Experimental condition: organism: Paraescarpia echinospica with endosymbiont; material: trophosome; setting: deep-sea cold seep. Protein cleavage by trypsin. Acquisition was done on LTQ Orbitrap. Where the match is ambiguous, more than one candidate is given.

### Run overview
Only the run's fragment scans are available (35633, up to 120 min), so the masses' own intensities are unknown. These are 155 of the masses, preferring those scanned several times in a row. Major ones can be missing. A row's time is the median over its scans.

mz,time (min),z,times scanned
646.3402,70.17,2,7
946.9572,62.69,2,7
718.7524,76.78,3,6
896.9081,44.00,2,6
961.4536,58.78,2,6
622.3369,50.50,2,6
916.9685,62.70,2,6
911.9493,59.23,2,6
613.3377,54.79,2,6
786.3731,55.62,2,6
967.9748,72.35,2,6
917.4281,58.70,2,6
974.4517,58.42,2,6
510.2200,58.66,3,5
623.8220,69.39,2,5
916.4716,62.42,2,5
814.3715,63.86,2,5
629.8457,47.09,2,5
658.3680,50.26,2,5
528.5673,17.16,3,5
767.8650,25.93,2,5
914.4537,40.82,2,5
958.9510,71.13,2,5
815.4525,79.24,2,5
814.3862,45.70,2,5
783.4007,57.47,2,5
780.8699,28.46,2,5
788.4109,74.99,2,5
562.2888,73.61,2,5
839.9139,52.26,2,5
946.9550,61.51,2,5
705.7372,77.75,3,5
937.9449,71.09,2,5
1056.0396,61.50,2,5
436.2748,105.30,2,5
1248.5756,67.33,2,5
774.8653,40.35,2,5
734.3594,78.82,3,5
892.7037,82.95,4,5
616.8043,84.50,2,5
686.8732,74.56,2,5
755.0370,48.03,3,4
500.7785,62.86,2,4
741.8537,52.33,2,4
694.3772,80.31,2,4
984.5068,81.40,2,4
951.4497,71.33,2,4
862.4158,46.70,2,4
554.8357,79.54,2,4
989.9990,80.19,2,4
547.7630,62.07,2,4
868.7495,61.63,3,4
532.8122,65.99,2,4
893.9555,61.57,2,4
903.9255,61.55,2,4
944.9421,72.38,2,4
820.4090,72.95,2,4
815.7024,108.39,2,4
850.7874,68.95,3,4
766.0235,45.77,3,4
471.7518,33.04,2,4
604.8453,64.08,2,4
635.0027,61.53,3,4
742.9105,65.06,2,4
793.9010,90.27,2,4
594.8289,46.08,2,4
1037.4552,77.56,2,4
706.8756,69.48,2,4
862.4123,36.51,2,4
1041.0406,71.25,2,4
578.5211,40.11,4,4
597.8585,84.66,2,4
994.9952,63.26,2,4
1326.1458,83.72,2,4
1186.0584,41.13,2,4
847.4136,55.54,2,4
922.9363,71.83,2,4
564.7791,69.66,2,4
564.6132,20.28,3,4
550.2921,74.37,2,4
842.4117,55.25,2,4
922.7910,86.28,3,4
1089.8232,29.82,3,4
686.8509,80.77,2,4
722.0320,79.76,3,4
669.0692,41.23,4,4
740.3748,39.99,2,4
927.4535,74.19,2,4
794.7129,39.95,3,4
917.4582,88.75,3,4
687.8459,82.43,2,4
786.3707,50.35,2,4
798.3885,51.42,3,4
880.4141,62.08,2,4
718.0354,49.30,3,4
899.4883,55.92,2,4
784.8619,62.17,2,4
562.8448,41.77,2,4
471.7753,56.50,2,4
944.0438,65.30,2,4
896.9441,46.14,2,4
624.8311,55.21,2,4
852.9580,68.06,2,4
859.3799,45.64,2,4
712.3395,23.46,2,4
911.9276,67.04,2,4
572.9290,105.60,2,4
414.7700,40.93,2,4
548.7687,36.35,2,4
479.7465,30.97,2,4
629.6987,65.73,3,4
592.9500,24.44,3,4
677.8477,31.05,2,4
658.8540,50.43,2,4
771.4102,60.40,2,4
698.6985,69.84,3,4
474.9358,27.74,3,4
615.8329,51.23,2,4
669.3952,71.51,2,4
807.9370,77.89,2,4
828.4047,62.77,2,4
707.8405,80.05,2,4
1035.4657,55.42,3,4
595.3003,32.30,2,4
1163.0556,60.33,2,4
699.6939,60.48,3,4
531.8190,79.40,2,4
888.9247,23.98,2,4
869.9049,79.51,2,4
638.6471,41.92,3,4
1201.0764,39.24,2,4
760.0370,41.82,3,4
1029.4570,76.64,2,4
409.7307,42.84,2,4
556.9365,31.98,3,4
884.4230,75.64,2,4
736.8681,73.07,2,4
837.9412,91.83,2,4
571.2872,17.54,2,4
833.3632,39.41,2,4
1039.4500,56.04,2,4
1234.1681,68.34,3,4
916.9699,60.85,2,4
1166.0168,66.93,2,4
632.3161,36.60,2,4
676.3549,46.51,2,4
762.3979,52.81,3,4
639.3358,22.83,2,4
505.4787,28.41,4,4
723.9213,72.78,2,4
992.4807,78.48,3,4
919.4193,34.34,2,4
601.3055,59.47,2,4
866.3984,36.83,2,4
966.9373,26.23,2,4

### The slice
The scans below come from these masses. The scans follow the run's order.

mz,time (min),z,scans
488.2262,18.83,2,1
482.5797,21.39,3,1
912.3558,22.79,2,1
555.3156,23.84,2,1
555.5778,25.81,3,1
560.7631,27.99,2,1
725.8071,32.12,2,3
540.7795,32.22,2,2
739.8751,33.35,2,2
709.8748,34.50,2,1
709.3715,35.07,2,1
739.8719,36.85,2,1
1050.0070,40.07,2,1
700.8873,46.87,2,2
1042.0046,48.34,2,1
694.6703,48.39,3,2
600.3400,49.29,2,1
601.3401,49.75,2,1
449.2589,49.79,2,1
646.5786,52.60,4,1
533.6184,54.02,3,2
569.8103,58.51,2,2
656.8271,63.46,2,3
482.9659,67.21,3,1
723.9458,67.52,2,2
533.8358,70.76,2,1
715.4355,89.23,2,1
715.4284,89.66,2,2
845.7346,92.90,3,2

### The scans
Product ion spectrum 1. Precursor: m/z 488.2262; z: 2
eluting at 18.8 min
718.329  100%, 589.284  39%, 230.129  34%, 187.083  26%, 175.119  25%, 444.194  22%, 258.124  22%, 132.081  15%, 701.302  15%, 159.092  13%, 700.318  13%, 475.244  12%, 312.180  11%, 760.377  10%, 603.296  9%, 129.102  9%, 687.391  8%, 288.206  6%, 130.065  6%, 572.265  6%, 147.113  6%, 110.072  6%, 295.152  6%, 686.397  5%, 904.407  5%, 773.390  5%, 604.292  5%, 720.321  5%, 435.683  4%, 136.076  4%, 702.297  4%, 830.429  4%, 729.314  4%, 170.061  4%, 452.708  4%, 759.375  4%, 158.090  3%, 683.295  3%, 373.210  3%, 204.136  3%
Interpretation: AWENYHR (very strong)
Peak identities: {"y1 +R": 175.119, "y2 +H": 312.180, "y3 +Y": 475.244, "y4 +N": 589.284, "y5 +E": 718.329, "y6 +W": 904.407, "y6²⁺": 452.708, "b2 +AW": 258.124, "y1-NH3": 158.090, "y2-NH3": 295.152, "y4-NH3": 572.265, "y5-H2O": 700.318, "y5-NH3": 701.302, "y6-NH3²⁺": 444.194, "a2": 230.129, "immonium H": 110.072, "immonium Y": 136.076, "immonium W": 159.092}

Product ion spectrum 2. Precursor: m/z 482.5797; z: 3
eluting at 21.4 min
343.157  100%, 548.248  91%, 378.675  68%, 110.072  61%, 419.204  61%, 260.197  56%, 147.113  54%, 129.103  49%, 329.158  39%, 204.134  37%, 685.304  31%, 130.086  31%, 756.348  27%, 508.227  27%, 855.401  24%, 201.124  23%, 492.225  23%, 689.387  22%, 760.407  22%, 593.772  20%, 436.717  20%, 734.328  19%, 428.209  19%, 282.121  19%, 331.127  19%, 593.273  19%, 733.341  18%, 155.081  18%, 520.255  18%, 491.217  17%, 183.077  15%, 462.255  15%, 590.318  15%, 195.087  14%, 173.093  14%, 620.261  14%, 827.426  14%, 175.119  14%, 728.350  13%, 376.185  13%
Interpretation: RFDEHAVQSDIK with an M+1 precursor (very strong)
Peak identities: {"y1 +K": 147.113, "y2 +I": 260.197, "y4 +SD": 462.255, "y5 +Q": 590.318, "y6 +V": 689.387, "y7 +A": 760.407, "b3 +RFD": 419.204, "b4 +E": 548.248, "b5 +H": 685.304, "b5²⁺": 343.157, "b6 +A": 756.348, "b6²⁺": 378.675, "b7 +V": 855.401, "b7²⁺": 428.209, "b10²⁺ +QSD": 593.273, "y1-H2O": 129.103, "y1-NH3": 130.086, "a4": 520.255, "a6": 728.350, "int. QSD": 331.127, "immonium H": 110.072, "b10²⁺ iso1": 593.772}

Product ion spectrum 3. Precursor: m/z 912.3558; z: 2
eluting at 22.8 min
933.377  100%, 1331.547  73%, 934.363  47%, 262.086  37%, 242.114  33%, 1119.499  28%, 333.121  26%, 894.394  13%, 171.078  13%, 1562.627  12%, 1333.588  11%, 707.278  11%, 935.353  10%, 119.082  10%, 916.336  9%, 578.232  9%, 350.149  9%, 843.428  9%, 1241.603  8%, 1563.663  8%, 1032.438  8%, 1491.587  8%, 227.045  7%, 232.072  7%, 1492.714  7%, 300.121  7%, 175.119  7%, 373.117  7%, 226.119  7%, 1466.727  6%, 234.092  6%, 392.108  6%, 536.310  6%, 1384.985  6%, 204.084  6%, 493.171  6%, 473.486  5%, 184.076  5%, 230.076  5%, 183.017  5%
Interpretation: TC[+57.0215]AC[+57.0215]PDSVPEEEC[+57.0215]NR (very strong)
Peak identities: {"y1 +R": 175.119, "y4 +EC[+57.0215]N": 578.232, "y5 +E": 707.278, "y7 +PE": 933.377, "y8 +V": 1032.438, "y11 +PDS": 1331.547, "y12 +C[+57.0215]": 1491.587, "y13 +A": 1562.627, "b2 +TC[+57.0215]": 262.086, "b3 +A": 333.121, "y7-NH3": 916.336, "a2": 234.092, "int. PDS": 300.121, "int. C[+57.0215]PD": 373.117, "int. C[+57.0215]AC[+57.0215]": 392.108}

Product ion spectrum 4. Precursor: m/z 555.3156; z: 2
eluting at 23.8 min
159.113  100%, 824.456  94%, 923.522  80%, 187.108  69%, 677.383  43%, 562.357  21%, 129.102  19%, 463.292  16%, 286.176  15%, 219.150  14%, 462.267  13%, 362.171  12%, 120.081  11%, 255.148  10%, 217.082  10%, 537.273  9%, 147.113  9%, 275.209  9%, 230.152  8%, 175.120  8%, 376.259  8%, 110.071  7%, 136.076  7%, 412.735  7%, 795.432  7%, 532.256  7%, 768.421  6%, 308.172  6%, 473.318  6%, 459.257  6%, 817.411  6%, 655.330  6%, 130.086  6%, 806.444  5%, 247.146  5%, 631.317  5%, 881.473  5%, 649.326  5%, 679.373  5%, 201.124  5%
Interpretation: SVVFDVSTKK (very strong)
Peak identities: {"y1 +K": 147.113, "y2 +K": 275.209, "y3 +T": 376.259, "y4 +S": 463.292, "y5 +V": 562.357, "y6 +D": 677.383, "y7 +F": 824.456, "y7²⁺": 412.735, "y8 +V": 923.522, "y8²⁺": 462.267, "b2 +SV": 187.108, "b3 +V": 286.176, "y1-H2O": 129.102, "y1-NH3": 130.086, "y7-H2O": 806.444, "b8-H2O": 817.411, "a2": 159.113, "int. VF-CO": 219.150, "int. TK": 230.152, "int. VF": 247.146, "int. VFD": 362.171, "immonium F": 120.081}

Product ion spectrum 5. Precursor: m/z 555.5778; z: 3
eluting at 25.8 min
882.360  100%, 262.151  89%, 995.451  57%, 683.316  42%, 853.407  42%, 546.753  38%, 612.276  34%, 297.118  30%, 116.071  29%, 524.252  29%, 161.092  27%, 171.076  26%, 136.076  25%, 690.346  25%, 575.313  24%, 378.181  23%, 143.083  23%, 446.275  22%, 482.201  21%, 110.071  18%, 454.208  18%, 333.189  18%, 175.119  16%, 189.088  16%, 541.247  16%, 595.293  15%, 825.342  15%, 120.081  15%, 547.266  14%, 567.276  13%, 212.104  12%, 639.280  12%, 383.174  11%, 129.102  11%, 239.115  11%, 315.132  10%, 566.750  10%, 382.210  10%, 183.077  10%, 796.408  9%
Interpretation: STAGDTHLGGEDFDSR (very strong)
Peak identities: {"y1 +R": 175.119, "y2 +S": 262.151, "y4 +FD": 524.252, "y5 +D": 639.280, "y7 +GE": 825.342, "y8 +G": 882.360, "y9 +L": 995.451, "y10²⁺ +H": 566.750, "b2 +ST": 189.088, "b2-H2O": 171.076, "b8-H2O²⁺": 383.174, "a2": 161.092, "int. TH": 239.115, "immonium H": 110.071, "immonium F": 120.081}

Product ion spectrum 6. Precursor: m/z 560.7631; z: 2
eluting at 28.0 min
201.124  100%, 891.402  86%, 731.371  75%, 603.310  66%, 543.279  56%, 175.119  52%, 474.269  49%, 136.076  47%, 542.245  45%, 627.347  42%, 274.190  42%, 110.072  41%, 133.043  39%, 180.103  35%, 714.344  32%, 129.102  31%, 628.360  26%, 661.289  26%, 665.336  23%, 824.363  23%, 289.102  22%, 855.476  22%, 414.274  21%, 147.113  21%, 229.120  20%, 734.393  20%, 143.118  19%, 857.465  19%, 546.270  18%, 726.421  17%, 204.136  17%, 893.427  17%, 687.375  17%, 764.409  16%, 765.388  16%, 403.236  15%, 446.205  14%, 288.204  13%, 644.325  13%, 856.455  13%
Interpretation: DLC[+57.0215]QEAEVR with an M+1 precursor (very strong)
Peak identities: {"y1 +R": 175.119, "y2 +V": 274.190, "y3 +E": 403.236, "y4 +A": 474.269, "y5 +E": 603.310, "y6 +Q": 731.371, "y7 +C[+57.0215]": 891.402, "y7²⁺": 446.205, "b2 +DL": 229.120, "y6-NH3": 714.344, "a2": 201.124, "immonium C(cam)": 133.043}

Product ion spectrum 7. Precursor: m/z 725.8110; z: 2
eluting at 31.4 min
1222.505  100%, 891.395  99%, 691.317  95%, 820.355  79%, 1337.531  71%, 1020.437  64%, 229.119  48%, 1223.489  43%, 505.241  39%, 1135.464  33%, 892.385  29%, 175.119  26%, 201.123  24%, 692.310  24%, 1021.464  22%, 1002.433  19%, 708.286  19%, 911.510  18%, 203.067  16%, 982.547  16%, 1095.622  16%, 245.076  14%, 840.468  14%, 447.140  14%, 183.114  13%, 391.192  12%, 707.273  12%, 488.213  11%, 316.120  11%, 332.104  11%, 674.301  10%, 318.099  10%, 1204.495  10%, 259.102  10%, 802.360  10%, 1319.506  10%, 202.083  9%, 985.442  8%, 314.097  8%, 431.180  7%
Interpretation: IDSDEAEWNSER (very strong)
Peak identities: {"y1 +R": 175.119, "y3 +SE": 391.192, "y4 +N": 505.241, "y5 +W": 691.317, "y6 +E": 820.355, "y7 +A": 891.395, "y8 +E": 1020.437, "y9 +D": 1135.464, "y10 +S": 1222.505, "y11 +D": 1337.531, "b2 +ID": 229.119, "b4 +SD": 431.180, "y4-NH3": 488.213, "y5-NH3": 674.301, "y6-H2O": 802.360, "y8-H2O": 1002.433, "y10-H2O": 1204.495, "y11-H2O": 1319.506, "a2": 201.123, "int. NS": 202.083, "int. DS": 203.067, "int. DE": 245.076}

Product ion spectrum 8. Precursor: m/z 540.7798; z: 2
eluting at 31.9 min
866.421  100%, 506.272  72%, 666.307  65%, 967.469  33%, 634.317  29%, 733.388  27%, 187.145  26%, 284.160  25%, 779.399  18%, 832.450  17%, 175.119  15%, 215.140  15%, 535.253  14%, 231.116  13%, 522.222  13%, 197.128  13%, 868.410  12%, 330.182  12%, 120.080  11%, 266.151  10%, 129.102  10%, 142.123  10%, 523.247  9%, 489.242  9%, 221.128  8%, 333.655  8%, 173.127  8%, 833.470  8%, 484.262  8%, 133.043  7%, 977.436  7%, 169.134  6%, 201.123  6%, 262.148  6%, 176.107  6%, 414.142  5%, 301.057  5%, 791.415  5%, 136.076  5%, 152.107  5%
Interpretation: LTSLC[+57.0215]PYAR (very strong)
Peak identities: {"y1 +R": 175.119, "y4 +PYA": 506.272, "y5 +C[+57.0215]": 666.307, "y5²⁺": 333.655, "y7 +SL": 866.421, "y8 +T": 967.469, "b2 +LT": 215.140, "y4-NH3": 489.242, "b2-H2O": 197.128, "b3-H2O": 284.160, "a2": 187.145, "int. SL-CO": 173.127, "int. SL": 201.123, "immonium C(cam)": 133.043, "immonium Y": 136.076}

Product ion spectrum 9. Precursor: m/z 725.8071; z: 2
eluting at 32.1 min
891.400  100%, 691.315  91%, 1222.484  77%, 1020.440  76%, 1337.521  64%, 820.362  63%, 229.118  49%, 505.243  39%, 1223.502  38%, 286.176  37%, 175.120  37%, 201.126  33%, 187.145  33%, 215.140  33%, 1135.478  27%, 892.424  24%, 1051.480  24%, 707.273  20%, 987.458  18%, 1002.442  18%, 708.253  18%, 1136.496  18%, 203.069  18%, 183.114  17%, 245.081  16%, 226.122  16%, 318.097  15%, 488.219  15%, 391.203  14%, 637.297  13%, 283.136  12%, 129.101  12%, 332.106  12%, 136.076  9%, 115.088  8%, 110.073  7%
The same precursor as scan 7. Shared peaks include that scan's y4, y5, y6, y7, y8, y9, y10 and y11.
Interpretation: IDSDEAEWNSER (very strong)
Peak identities: {"y1 +R": 175.120, "y4 +NSE": 505.243, "y5 +W": 691.315, "y6 +E": 820.362, "y7 +A": 891.400, "y8 +E": 1020.440, "y9 +D": 1135.478, "y10 +S": 1222.484, "y11 +D": 1337.521, "b2 +ID": 229.118, "y4-NH3": 488.219, "y8-H2O": 1002.442, "a2": 201.126, "int. DS": 203.069}

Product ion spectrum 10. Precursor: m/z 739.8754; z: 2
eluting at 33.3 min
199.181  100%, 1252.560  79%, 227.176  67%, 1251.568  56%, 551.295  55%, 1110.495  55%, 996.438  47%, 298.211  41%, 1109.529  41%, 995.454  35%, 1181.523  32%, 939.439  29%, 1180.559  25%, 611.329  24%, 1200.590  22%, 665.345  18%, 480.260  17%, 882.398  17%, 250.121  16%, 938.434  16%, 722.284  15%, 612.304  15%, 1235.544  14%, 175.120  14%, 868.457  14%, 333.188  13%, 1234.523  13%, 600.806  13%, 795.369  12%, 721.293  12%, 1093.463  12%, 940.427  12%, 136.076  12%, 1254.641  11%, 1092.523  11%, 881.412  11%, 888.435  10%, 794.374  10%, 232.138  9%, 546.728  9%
Interpretation: IIAAN[+0.9840]GGSENAFTGR (strong)
Peak identities: {"y1 +R": 175.120, "y2 +G": 232.138, "y3 +T": 333.188, "y4 +F": 480.260, "y5 +A": 551.295, "y6 +N": 665.345, "y7 +E": 794.374, "y8 +S": 881.412, "y9 +G": 938.434, "y10 +G": 995.454, "y11 +N[+0.9840]": 1110.495, "y12 +A": 1181.523, "y13 +A": 1252.560, "b2 +II": 227.176, "b3 +A": 298.211, "y11-NH3": 1093.463, "y13-NH3": 1235.544, "a2": 199.181}

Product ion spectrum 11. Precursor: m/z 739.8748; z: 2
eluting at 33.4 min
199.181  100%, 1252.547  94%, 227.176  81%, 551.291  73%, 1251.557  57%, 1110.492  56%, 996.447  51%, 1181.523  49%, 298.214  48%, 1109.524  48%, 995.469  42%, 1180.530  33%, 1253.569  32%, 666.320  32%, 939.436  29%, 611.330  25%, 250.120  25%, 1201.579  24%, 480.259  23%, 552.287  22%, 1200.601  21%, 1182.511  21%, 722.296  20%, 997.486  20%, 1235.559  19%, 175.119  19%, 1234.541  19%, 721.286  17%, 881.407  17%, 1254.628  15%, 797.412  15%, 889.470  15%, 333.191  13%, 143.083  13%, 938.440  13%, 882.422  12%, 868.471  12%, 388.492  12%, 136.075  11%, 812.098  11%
Same precursor as scan 10 and at about the same time. Recurring here: scan 10's y4, y5, y8, y9, y10, y11, y12 and y13.
Interpretation: IIAAN[+0.9840]GGSENAFTGR (moderate); else IIAANGGSEN[+0.9840]AFTGR (very weak)
Peak identities (first sequence): {"y1 +R": 175.119, "y3 +TG": 333.191, "y4 +F": 480.259, "y5 +A": 551.291, "y8 +SEN": 881.407, "y9 +G": 938.440, "y10 +G": 995.469, "y11 +N[+0.9840]": 1110.492, "y12 +A": 1181.523, "y13 +A": 1252.547, "b2 +II": 227.176, "b3 +A": 298.214, "y13-H2O": 1234.541, "a2": 199.181, "int. AA": 143.083}

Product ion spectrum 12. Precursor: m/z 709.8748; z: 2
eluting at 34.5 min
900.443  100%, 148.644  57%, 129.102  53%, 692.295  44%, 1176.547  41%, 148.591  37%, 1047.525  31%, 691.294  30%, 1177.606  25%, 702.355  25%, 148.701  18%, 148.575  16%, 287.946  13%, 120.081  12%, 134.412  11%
Interpretation: KIEFPTPTEEAR with an M+1 precursor (strong)
Peak identities: {"y6": 702.355, "y8 +PT": 900.443, "y9 +F": 1047.525, "y10 +E": 1176.547, "immonium F": 120.081}

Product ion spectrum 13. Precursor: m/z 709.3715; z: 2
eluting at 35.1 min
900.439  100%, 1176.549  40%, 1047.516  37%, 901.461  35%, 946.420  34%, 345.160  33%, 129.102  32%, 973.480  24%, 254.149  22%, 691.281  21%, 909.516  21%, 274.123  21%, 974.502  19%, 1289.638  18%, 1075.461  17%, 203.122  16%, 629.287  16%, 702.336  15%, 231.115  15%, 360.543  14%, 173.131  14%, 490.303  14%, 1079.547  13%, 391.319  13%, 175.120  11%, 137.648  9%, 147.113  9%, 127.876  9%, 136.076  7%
Interpretation: KIEFPTPTEEAR (very strong)
Peak identities: {"y1 +R": 175.120, "y6": 702.336, "y8 +PT": 900.439, "y9 +F": 1047.516, "y10 +E": 1176.549, "y11 +I": 1289.638}

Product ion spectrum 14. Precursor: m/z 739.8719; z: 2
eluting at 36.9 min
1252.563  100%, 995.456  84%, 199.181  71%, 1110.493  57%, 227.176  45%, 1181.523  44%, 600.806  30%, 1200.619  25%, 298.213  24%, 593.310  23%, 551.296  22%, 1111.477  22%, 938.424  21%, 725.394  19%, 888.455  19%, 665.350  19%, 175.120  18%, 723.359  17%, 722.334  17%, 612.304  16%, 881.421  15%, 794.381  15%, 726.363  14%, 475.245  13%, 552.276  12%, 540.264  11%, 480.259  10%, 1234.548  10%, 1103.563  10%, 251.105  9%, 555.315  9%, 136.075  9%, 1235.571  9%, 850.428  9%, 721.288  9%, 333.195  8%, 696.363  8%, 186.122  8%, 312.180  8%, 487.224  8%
Same precursor as scan 10, but 4 min later. Shared peaks include scan 10's y5, y7, y8, y9, y10, y11, y12 and y13.
Interpretation: IIAAN[+0.9840]GGSENAFTGR (strong)
Peak identities: {"y1 +R": 175.120, "y4 +FTG": 480.259, "y5 +A": 551.296, "y7 +EN": 794.381, "y8 +S": 881.421, "y9 +G": 938.424, "y10 +G": 995.456, "y11 +N[+0.9840]": 1110.493, "y12 +A": 1181.523, "y13 +A": 1252.563, "b2 +II": 227.176, "b3 +A": 298.213, "y13-H2O": 1234.548, "a2": 199.181}

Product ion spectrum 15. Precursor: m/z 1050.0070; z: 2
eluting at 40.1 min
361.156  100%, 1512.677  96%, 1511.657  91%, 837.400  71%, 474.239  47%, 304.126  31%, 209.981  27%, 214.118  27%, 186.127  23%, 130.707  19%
Interpretation: NVM[+15.9949]LLPIGSGDDGAHSQNEK with an M+1 precursor (weak); else NVM[+15.9949]LLPVGSADDGAHSQNEK with an M+1 precursor (very weak)
Different peptides fit this precursor.
Peak identities (first sequence): {"y15": 1511.657, "b2 +NV": 214.118, "b3 +M[+15.9949]": 361.156, "b4 +L": 474.239, "a2": 186.127}

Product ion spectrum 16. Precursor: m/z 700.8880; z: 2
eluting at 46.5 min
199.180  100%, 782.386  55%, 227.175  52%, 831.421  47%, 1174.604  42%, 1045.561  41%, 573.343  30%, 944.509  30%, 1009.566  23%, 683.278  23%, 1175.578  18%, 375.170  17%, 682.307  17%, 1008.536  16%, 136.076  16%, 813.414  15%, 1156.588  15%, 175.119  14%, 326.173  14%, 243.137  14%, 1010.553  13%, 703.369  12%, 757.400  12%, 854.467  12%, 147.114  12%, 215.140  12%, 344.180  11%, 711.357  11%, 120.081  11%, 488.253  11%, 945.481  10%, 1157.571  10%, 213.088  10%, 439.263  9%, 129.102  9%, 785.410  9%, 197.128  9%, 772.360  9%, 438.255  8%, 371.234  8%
Interpretation: LLETLEEGQQIK (very strong)
Peak identities: {"y1 +K": 147.114, "y5": 573.343, "y7 +EE": 831.421, "y8 +L": 944.509, "y9 +T": 1045.561, "y10 +E": 1174.604, "b2 +LL": 227.175, "y1-H2O": 129.102, "y3-NH3": 371.234, "y7-H2O": 813.414, "y10-H2O": 1156.588, "y10-NH3": 1157.571, "b4-H2O": 439.263, "a2": 199.180, "int. TL-H2O": 197.128, "int. TL": 215.140, "int. LE": 243.137}

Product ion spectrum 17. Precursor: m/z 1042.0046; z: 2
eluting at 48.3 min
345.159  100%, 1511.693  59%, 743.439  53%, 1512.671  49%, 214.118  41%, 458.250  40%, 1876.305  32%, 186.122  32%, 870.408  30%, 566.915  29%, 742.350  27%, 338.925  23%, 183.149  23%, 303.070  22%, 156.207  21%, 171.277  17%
Interpretation: NVMLLPIGSGDDGAHSQNEK with an M+1 precursor (weak); else NVMLLPVGSADDGAHSQNEK with an M+1 precursor (weak)
Different peptides fit this precursor.
Peak identities (first sequence): {"y6": 742.350, "y8 +GA": 870.408, "y15": 1511.693, "b2 +NV": 214.118, "b3 +M": 345.159, "b4 +L": 458.250, "a2": 186.122}

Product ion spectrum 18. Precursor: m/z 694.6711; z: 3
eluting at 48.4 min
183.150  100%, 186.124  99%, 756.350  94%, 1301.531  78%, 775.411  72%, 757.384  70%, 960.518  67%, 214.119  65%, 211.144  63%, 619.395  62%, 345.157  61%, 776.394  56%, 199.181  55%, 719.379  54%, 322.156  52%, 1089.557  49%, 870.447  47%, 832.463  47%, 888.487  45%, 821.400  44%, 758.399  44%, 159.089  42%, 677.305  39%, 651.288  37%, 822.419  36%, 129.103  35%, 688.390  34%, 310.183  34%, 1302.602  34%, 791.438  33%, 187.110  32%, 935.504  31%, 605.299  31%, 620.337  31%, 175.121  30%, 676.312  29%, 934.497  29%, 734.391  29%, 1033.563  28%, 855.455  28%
Interpretation: NVMLLPVGSADDGAHSQNEK (very weak); else NVMLLPIGSGDDGAHSQNEK (very weak)
Different peptides fit this precursor.
Peak identities (first sequence): {"y5": 605.299, "y15²⁺": 756.350, "b2 +NV": 214.119, "b3 +M": 345.157, "y1-H2O": 129.103, "a2": 186.124}

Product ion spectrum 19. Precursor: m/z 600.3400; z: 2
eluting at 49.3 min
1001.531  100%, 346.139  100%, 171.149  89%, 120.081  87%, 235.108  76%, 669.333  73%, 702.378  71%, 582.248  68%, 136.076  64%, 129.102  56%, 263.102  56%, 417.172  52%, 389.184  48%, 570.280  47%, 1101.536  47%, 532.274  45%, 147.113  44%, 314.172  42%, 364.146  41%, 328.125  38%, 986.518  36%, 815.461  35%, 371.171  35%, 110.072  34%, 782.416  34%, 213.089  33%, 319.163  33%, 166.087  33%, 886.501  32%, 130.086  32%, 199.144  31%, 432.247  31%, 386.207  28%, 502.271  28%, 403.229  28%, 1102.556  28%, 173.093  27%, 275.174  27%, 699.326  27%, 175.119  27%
Interpretation: VVDALGNVIDGK (strong)
Peak identities: {"y1 +K": 147.113, "y3 +DG": 319.163, "y4 +I": 432.247, "y7 +GNV": 702.378, "y8 +L": 815.461, "y9 +A": 886.501, "y10 +D": 1001.531, "b2 +VV": 199.144, "b3 +D": 314.172, "y1-H2O": 129.102, "y1-NH3": 130.086, "a2": 171.149}

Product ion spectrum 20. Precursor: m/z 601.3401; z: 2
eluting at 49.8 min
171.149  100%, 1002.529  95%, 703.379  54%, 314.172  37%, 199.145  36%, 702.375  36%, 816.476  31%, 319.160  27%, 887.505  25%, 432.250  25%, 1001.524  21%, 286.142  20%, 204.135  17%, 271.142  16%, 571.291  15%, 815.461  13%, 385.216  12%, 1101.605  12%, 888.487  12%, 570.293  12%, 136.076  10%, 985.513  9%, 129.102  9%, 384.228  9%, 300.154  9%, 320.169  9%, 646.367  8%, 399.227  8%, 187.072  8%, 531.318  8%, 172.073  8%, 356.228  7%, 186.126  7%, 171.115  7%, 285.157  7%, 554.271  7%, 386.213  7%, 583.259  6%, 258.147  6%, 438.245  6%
Interpretation: VVDALGNVIDGK with an M+2 precursor (very strong)
Peak identities: {"y2 +GK": 204.135, "y3 +D": 319.160, "y4 +I": 432.250, "y5 +V": 531.318, "y7 +GN": 702.375, "y8 +L": 815.461, "y10 +DA": 1001.524, "b2 +VV": 199.145, "b3 +D": 314.172, "y1-H2O": 129.102, "y2-H2O": 186.126, "y8-H2O²⁺": 399.227, "a2": 171.149, "int. GN": 172.073, "int. DA": 187.072, "int. GNV": 271.142, "int. LGN": 285.157, "int. VDA": 286.142, "int. DAL": 300.154, "int. LGNV": 384.228, "y7 iso1": 703.379, "y10 iso1": 1002.529}

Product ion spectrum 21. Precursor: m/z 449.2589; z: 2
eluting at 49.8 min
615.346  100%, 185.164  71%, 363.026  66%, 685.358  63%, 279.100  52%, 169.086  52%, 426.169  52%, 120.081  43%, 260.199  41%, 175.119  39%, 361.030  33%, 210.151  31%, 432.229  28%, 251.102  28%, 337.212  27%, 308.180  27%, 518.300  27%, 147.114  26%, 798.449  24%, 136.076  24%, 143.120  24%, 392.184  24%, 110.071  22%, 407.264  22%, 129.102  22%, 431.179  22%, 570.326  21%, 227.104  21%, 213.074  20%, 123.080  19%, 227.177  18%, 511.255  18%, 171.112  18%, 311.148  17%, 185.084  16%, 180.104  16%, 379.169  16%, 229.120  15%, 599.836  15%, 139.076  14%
Interpretation: VIDYFIK (strong)
Peak identities: {"y1 +K": 147.114, "y2 +I": 260.199, "y3 +F": 407.264, "y4 +Y": 570.326, "y5 +D": 685.358, "y6 +I": 798.449, "y1-H2O": 129.102, "a2": 185.164, "int. IDY": 392.184, "int. DYF": 426.169, "immonium F": 120.081, "immonium Y": 136.076}

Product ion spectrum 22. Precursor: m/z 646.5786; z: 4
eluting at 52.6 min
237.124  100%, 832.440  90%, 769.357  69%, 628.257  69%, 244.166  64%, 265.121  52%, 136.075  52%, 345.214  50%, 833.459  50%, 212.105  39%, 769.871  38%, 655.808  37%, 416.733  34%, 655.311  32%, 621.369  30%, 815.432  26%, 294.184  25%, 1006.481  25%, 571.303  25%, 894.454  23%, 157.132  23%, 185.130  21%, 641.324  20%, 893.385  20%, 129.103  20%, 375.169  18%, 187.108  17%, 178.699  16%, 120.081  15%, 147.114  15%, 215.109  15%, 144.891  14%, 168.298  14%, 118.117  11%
Interpretation: TYLEHKDYSTAIDVNPNYITPK with an M+1 precursor (strong)
Peak identities: {"y1 +K": 147.114, "y2 +P": 244.166, "y3 +T": 345.214, "y5 +YI": 621.369, "y7 +PN": 832.440, "y7²⁺": 416.733, "b2 +TY": 265.121, "b11²⁺": 655.311, "b13²⁺ +ID": 769.357, "y1-H2O": 129.103, "y7-NH3": 815.432, "a2": 237.124, "int. AI-CO": 157.132, "int. AI": 185.130, "int. NP": 212.105, "int. PNY": 375.169, "immonium Y": 136.075, "b11²⁺ iso1": 655.808}

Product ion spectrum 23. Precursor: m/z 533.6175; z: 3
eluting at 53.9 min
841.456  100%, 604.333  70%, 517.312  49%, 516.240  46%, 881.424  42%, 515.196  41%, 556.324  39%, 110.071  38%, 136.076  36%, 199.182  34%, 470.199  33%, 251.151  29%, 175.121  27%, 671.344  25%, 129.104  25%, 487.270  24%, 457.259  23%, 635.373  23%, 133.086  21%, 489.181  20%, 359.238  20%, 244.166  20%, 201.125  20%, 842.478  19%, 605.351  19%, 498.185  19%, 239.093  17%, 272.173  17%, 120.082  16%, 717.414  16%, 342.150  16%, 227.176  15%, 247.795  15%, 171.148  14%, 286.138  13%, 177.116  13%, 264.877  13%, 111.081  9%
Interpretation: LVHEGVMDLSSAIAR with an M+1 precursor (moderate)
Peak identities: {"y1 +R": 175.121, "y3 +IA": 359.238, "y5 +SA": 517.312, "y6 +S": 604.333, "y7 +L": 717.414, "b8": 881.424, "int. EGV": 286.138, "immonium H": 110.071}

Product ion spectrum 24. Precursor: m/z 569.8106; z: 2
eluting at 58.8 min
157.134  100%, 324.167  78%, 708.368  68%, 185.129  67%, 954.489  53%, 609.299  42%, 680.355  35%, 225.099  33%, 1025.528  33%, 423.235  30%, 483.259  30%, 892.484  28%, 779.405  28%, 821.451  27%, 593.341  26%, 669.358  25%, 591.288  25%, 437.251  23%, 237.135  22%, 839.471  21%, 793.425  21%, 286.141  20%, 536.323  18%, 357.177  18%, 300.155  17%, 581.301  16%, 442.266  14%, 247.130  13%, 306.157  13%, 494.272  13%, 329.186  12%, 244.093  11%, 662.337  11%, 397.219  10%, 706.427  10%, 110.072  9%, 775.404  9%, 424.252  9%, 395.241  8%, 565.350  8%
Interpretation: LADGLVSHVLD (very strong)
Peak identities: {"y2 +LD": 247.130, "y4 +HV": 483.259, "y6 +VS": 669.358, "y8 +GL": 839.471, "y9 +D": 954.489, "y10 +A": 1025.528, "b2 +LA": 185.129, "b3 +D": 300.155, "b4 +G": 357.177, "b8": 793.425, "b8²⁺": 397.219, "b9 +V": 892.484, "y8-H2O": 821.451, "b8-H2O": 775.404, "a2": 157.134, "int. SH": 225.099, "int. HV": 237.135, "int. ADG": 244.093, "int. DGL": 286.141, "int. VSH-H2O": 306.157, "int. VSH": 324.167, "int. VSHV": 423.235, "int. LVSH": 437.251, "immonium H": 110.072}

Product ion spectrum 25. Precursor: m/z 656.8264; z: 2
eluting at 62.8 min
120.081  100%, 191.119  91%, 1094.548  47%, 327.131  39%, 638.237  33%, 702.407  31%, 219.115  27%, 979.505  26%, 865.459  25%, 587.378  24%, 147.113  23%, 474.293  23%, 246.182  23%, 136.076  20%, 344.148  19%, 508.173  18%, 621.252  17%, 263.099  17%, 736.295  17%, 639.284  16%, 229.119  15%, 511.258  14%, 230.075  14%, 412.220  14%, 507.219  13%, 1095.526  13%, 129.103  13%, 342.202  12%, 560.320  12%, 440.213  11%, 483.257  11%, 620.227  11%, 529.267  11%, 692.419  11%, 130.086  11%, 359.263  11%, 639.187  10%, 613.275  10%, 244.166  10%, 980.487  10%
Interpretation: AFDNYDIDIVK (very strong)
Peak identities: {"y1 +K": 147.113, "y2 +V": 246.182, "y3 +I": 359.263, "y4 +D": 474.293, "y5 +I": 587.378, "y6 +D": 702.407, "y7 +Y": 865.459, "y8 +N": 979.505, "y9 +D": 1094.548, "b2 +AF": 219.115, "y1-H2O": 129.103, "y1-NH3": 130.086, "a2": 191.119, "int. DI": 229.119, "int. DN": 230.075, "int. IDI": 342.202, "int. DID": 344.148, "immonium F": 120.081, "immonium Y": 136.076}

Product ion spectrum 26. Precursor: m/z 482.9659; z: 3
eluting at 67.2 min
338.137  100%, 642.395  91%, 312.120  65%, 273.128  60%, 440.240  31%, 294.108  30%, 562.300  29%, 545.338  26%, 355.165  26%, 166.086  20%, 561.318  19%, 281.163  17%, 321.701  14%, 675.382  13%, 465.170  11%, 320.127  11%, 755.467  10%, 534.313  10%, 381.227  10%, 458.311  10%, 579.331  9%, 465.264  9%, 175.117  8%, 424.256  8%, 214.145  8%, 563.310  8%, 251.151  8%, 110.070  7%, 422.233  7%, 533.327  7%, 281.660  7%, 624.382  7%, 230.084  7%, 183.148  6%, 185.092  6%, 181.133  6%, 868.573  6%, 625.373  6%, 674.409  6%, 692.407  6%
Interpretation: QTVLHLIPSGILR (very strong)
Peak identities: {"y1 +R": 175.117, "y4 +GIL": 458.311, "y5 +S": 545.338, "y6 +P": 642.395, "y6²⁺": 321.701, "y7 +I": 755.467, "y8 +L": 868.573, "b5": 579.331, "b6 +L": 692.407, "y6-H2O": 624.382, "y6-NH3": 625.373, "b4-H2O": 424.256, "b5-H2O": 561.318, "b5-NH3": 562.300, "b5-H2O²⁺": 281.163, "b6-H2O": 674.409, "b6-NH3": 675.382, "immonium H": 110.070}

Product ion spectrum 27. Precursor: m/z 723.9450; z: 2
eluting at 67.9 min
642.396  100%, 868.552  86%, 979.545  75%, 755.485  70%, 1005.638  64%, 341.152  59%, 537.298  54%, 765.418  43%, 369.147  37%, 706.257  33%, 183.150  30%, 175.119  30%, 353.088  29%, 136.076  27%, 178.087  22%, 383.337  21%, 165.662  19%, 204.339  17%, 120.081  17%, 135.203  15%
The same neutral mass as scan 26, at another charge. Recurring here: that scan's y1, y6 and y7.
Interpretation: QTVLHLIPSGILR (strong)
Peak identities: {"y1 +R": 175.119, "y6": 642.396, "y7 +I": 755.485, "y8 +L": 868.552, "y9 +H": 1005.638}

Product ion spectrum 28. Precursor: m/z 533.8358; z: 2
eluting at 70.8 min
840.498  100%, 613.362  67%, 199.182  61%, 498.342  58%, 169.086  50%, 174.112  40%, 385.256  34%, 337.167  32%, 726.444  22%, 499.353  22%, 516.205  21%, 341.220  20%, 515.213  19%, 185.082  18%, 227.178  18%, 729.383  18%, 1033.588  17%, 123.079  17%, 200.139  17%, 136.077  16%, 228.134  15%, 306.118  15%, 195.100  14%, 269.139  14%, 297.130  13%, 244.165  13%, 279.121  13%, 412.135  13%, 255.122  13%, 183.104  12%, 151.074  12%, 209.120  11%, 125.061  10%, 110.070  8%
Interpretation: LLNIDIPIR (very strong)
Peak identities: {"y3 +PIR": 385.256, "y4 +I": 498.342, "y5 +D": 613.362, "y6 +I": 726.444, "y7 +N": 840.498, "b2 +LL": 227.178, "b3 +N": 341.220, "a2": 199.182, "int. LN-CO": 200.139, "int. LN": 228.134}

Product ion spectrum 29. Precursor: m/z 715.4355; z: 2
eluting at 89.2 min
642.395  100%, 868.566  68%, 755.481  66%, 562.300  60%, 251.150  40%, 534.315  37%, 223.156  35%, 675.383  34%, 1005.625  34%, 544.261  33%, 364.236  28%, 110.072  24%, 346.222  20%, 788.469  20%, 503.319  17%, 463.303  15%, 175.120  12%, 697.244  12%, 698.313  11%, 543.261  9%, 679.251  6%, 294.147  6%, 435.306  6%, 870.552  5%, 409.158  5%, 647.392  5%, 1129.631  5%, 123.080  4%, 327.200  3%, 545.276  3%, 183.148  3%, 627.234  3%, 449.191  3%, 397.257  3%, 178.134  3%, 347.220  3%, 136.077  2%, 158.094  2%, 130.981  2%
Against scan 27, this peptide measures about 17.02 Da lighter. Shared peaks include scan 27's y1, y6, y7, y8 and y9.
Interpretation: [-17.0265]-QTVLHLIPSGILR (strong)
Peak identities: {"y1 +R": 175.120, "y6": 642.395, "y7 +I": 755.481, "y8 +L": 868.566, "y9 +H": 1005.625, "y9²⁺": 503.319, "b5": 562.300, "b6 +L": 675.383, "b7 +I": 788.469, "y1-NH3": 158.094, "b3-H2O": 294.147, "b5-NH3": 545.276, "a6": 647.392, "int. LH-CO": 223.156, "int. LH": 251.150, "int. LHL": 364.236, "int. VLHL": 463.303, "immonium H": 110.072}

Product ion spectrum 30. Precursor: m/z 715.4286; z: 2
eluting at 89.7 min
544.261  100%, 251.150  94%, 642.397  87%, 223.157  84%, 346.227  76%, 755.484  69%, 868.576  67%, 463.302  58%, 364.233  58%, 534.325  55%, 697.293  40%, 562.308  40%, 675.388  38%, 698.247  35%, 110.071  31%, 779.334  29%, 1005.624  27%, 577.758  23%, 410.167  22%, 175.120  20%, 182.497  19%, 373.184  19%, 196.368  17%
Same precursor as scan 29 and at about the same time. Recurring here: that scan's b5, b6, y1, y6, y7, y8 and y9.
Interpretation: [-17.0265]-QTVLHLIPSGILR (strong)
Peak identities: {"y1 +R": 175.120, "y6": 642.397, "y7 +I": 755.484, "y8 +L": 868.576, "y9 +H": 1005.624, "b5": 562.308, "b6 +L": 675.388, "immonium H": 110.071}

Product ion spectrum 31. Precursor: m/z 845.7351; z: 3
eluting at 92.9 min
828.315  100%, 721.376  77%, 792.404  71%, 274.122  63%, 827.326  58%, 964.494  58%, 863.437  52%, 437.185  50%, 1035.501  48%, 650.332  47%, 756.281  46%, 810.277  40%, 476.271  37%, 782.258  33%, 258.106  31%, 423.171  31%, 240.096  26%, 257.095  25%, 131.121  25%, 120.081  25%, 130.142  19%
Interpretation: LC[+57.0215]YVALDFEQEMATAAASSSLEK with an M+1 precursor (strong)
Peak identities: {"y4": 476.271, "y6 +SS": 650.332, "y7 +A": 721.376, "y8 +A": 792.404, "y9 +A": 863.437, "y10 +T": 964.494, "b2 +LC[+57.0215]": 274.122, "b3 +Y": 437.185, "int. EQ-H2O": 240.096, "int. EQ": 258.106, "int. C[+57.0215]YV": 423.171, "immonium F": 120.081}

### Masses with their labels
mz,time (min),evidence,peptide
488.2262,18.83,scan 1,AWENYHR
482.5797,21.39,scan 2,RFDEHAVQSDIK with an M+1 precursor
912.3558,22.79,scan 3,TC[+57.0215]AC[+57.0215]PDSVPEEEC[+57.0215]NR
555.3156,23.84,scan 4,SVVFDVSTKK
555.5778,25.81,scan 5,STAGDTHLGGEDFDSR
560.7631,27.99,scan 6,DLC[+57.0215]QEAEVR with an M+1 precursor
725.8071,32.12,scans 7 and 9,IDSDEAEWNSER
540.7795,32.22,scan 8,LTSLC[+57.0215]PYAR
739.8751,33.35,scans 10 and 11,IIAAN[+0.9840]GGSENAFTGR
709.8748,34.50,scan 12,KIEFPTPTEEAR with an M+1 precursor
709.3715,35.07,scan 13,KIEFPTPTEEAR
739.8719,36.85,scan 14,IIAAN[+0.9840]GGSENAFTGR
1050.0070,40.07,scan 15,NVM[+15.9949]LLPIGSGDDGAHSQNEK with an M+1 precursor (only a guess)
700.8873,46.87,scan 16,LLETLEEGQQIK
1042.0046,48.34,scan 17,NVMLLPIGSGDDGAHSQNEK with an M+1 precursor (uncertain)
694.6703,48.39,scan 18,NVMLLPVGSADDGAHSQNEK (only a guess)
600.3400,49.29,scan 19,VVDALGNVIDGK
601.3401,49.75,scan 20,VVDALGNVIDGK with an M+2 precursor
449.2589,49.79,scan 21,VIDYFIK
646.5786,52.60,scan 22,TYLEHKDYSTAIDVNPNYITPK with an M+1 precursor
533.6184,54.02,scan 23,LVHEGVMDLSSAIAR with an M+1 precursor (uncertain)
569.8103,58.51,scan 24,LADGLVSHVLD
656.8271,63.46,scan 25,AFDNYDIDIVK
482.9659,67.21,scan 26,QTVLHLIPSGILR
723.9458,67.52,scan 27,QTVLHLIPSGILR
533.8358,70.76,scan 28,LLNIDIPIR
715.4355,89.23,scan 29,[-17.0265]-QTVLHLIPSGILR
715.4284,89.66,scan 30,[-17.0265]-QTVLHLIPSGILR
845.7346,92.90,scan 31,LC[+57.0215]YVALDFEQEMATAAASSSLEK with an M+1 precursor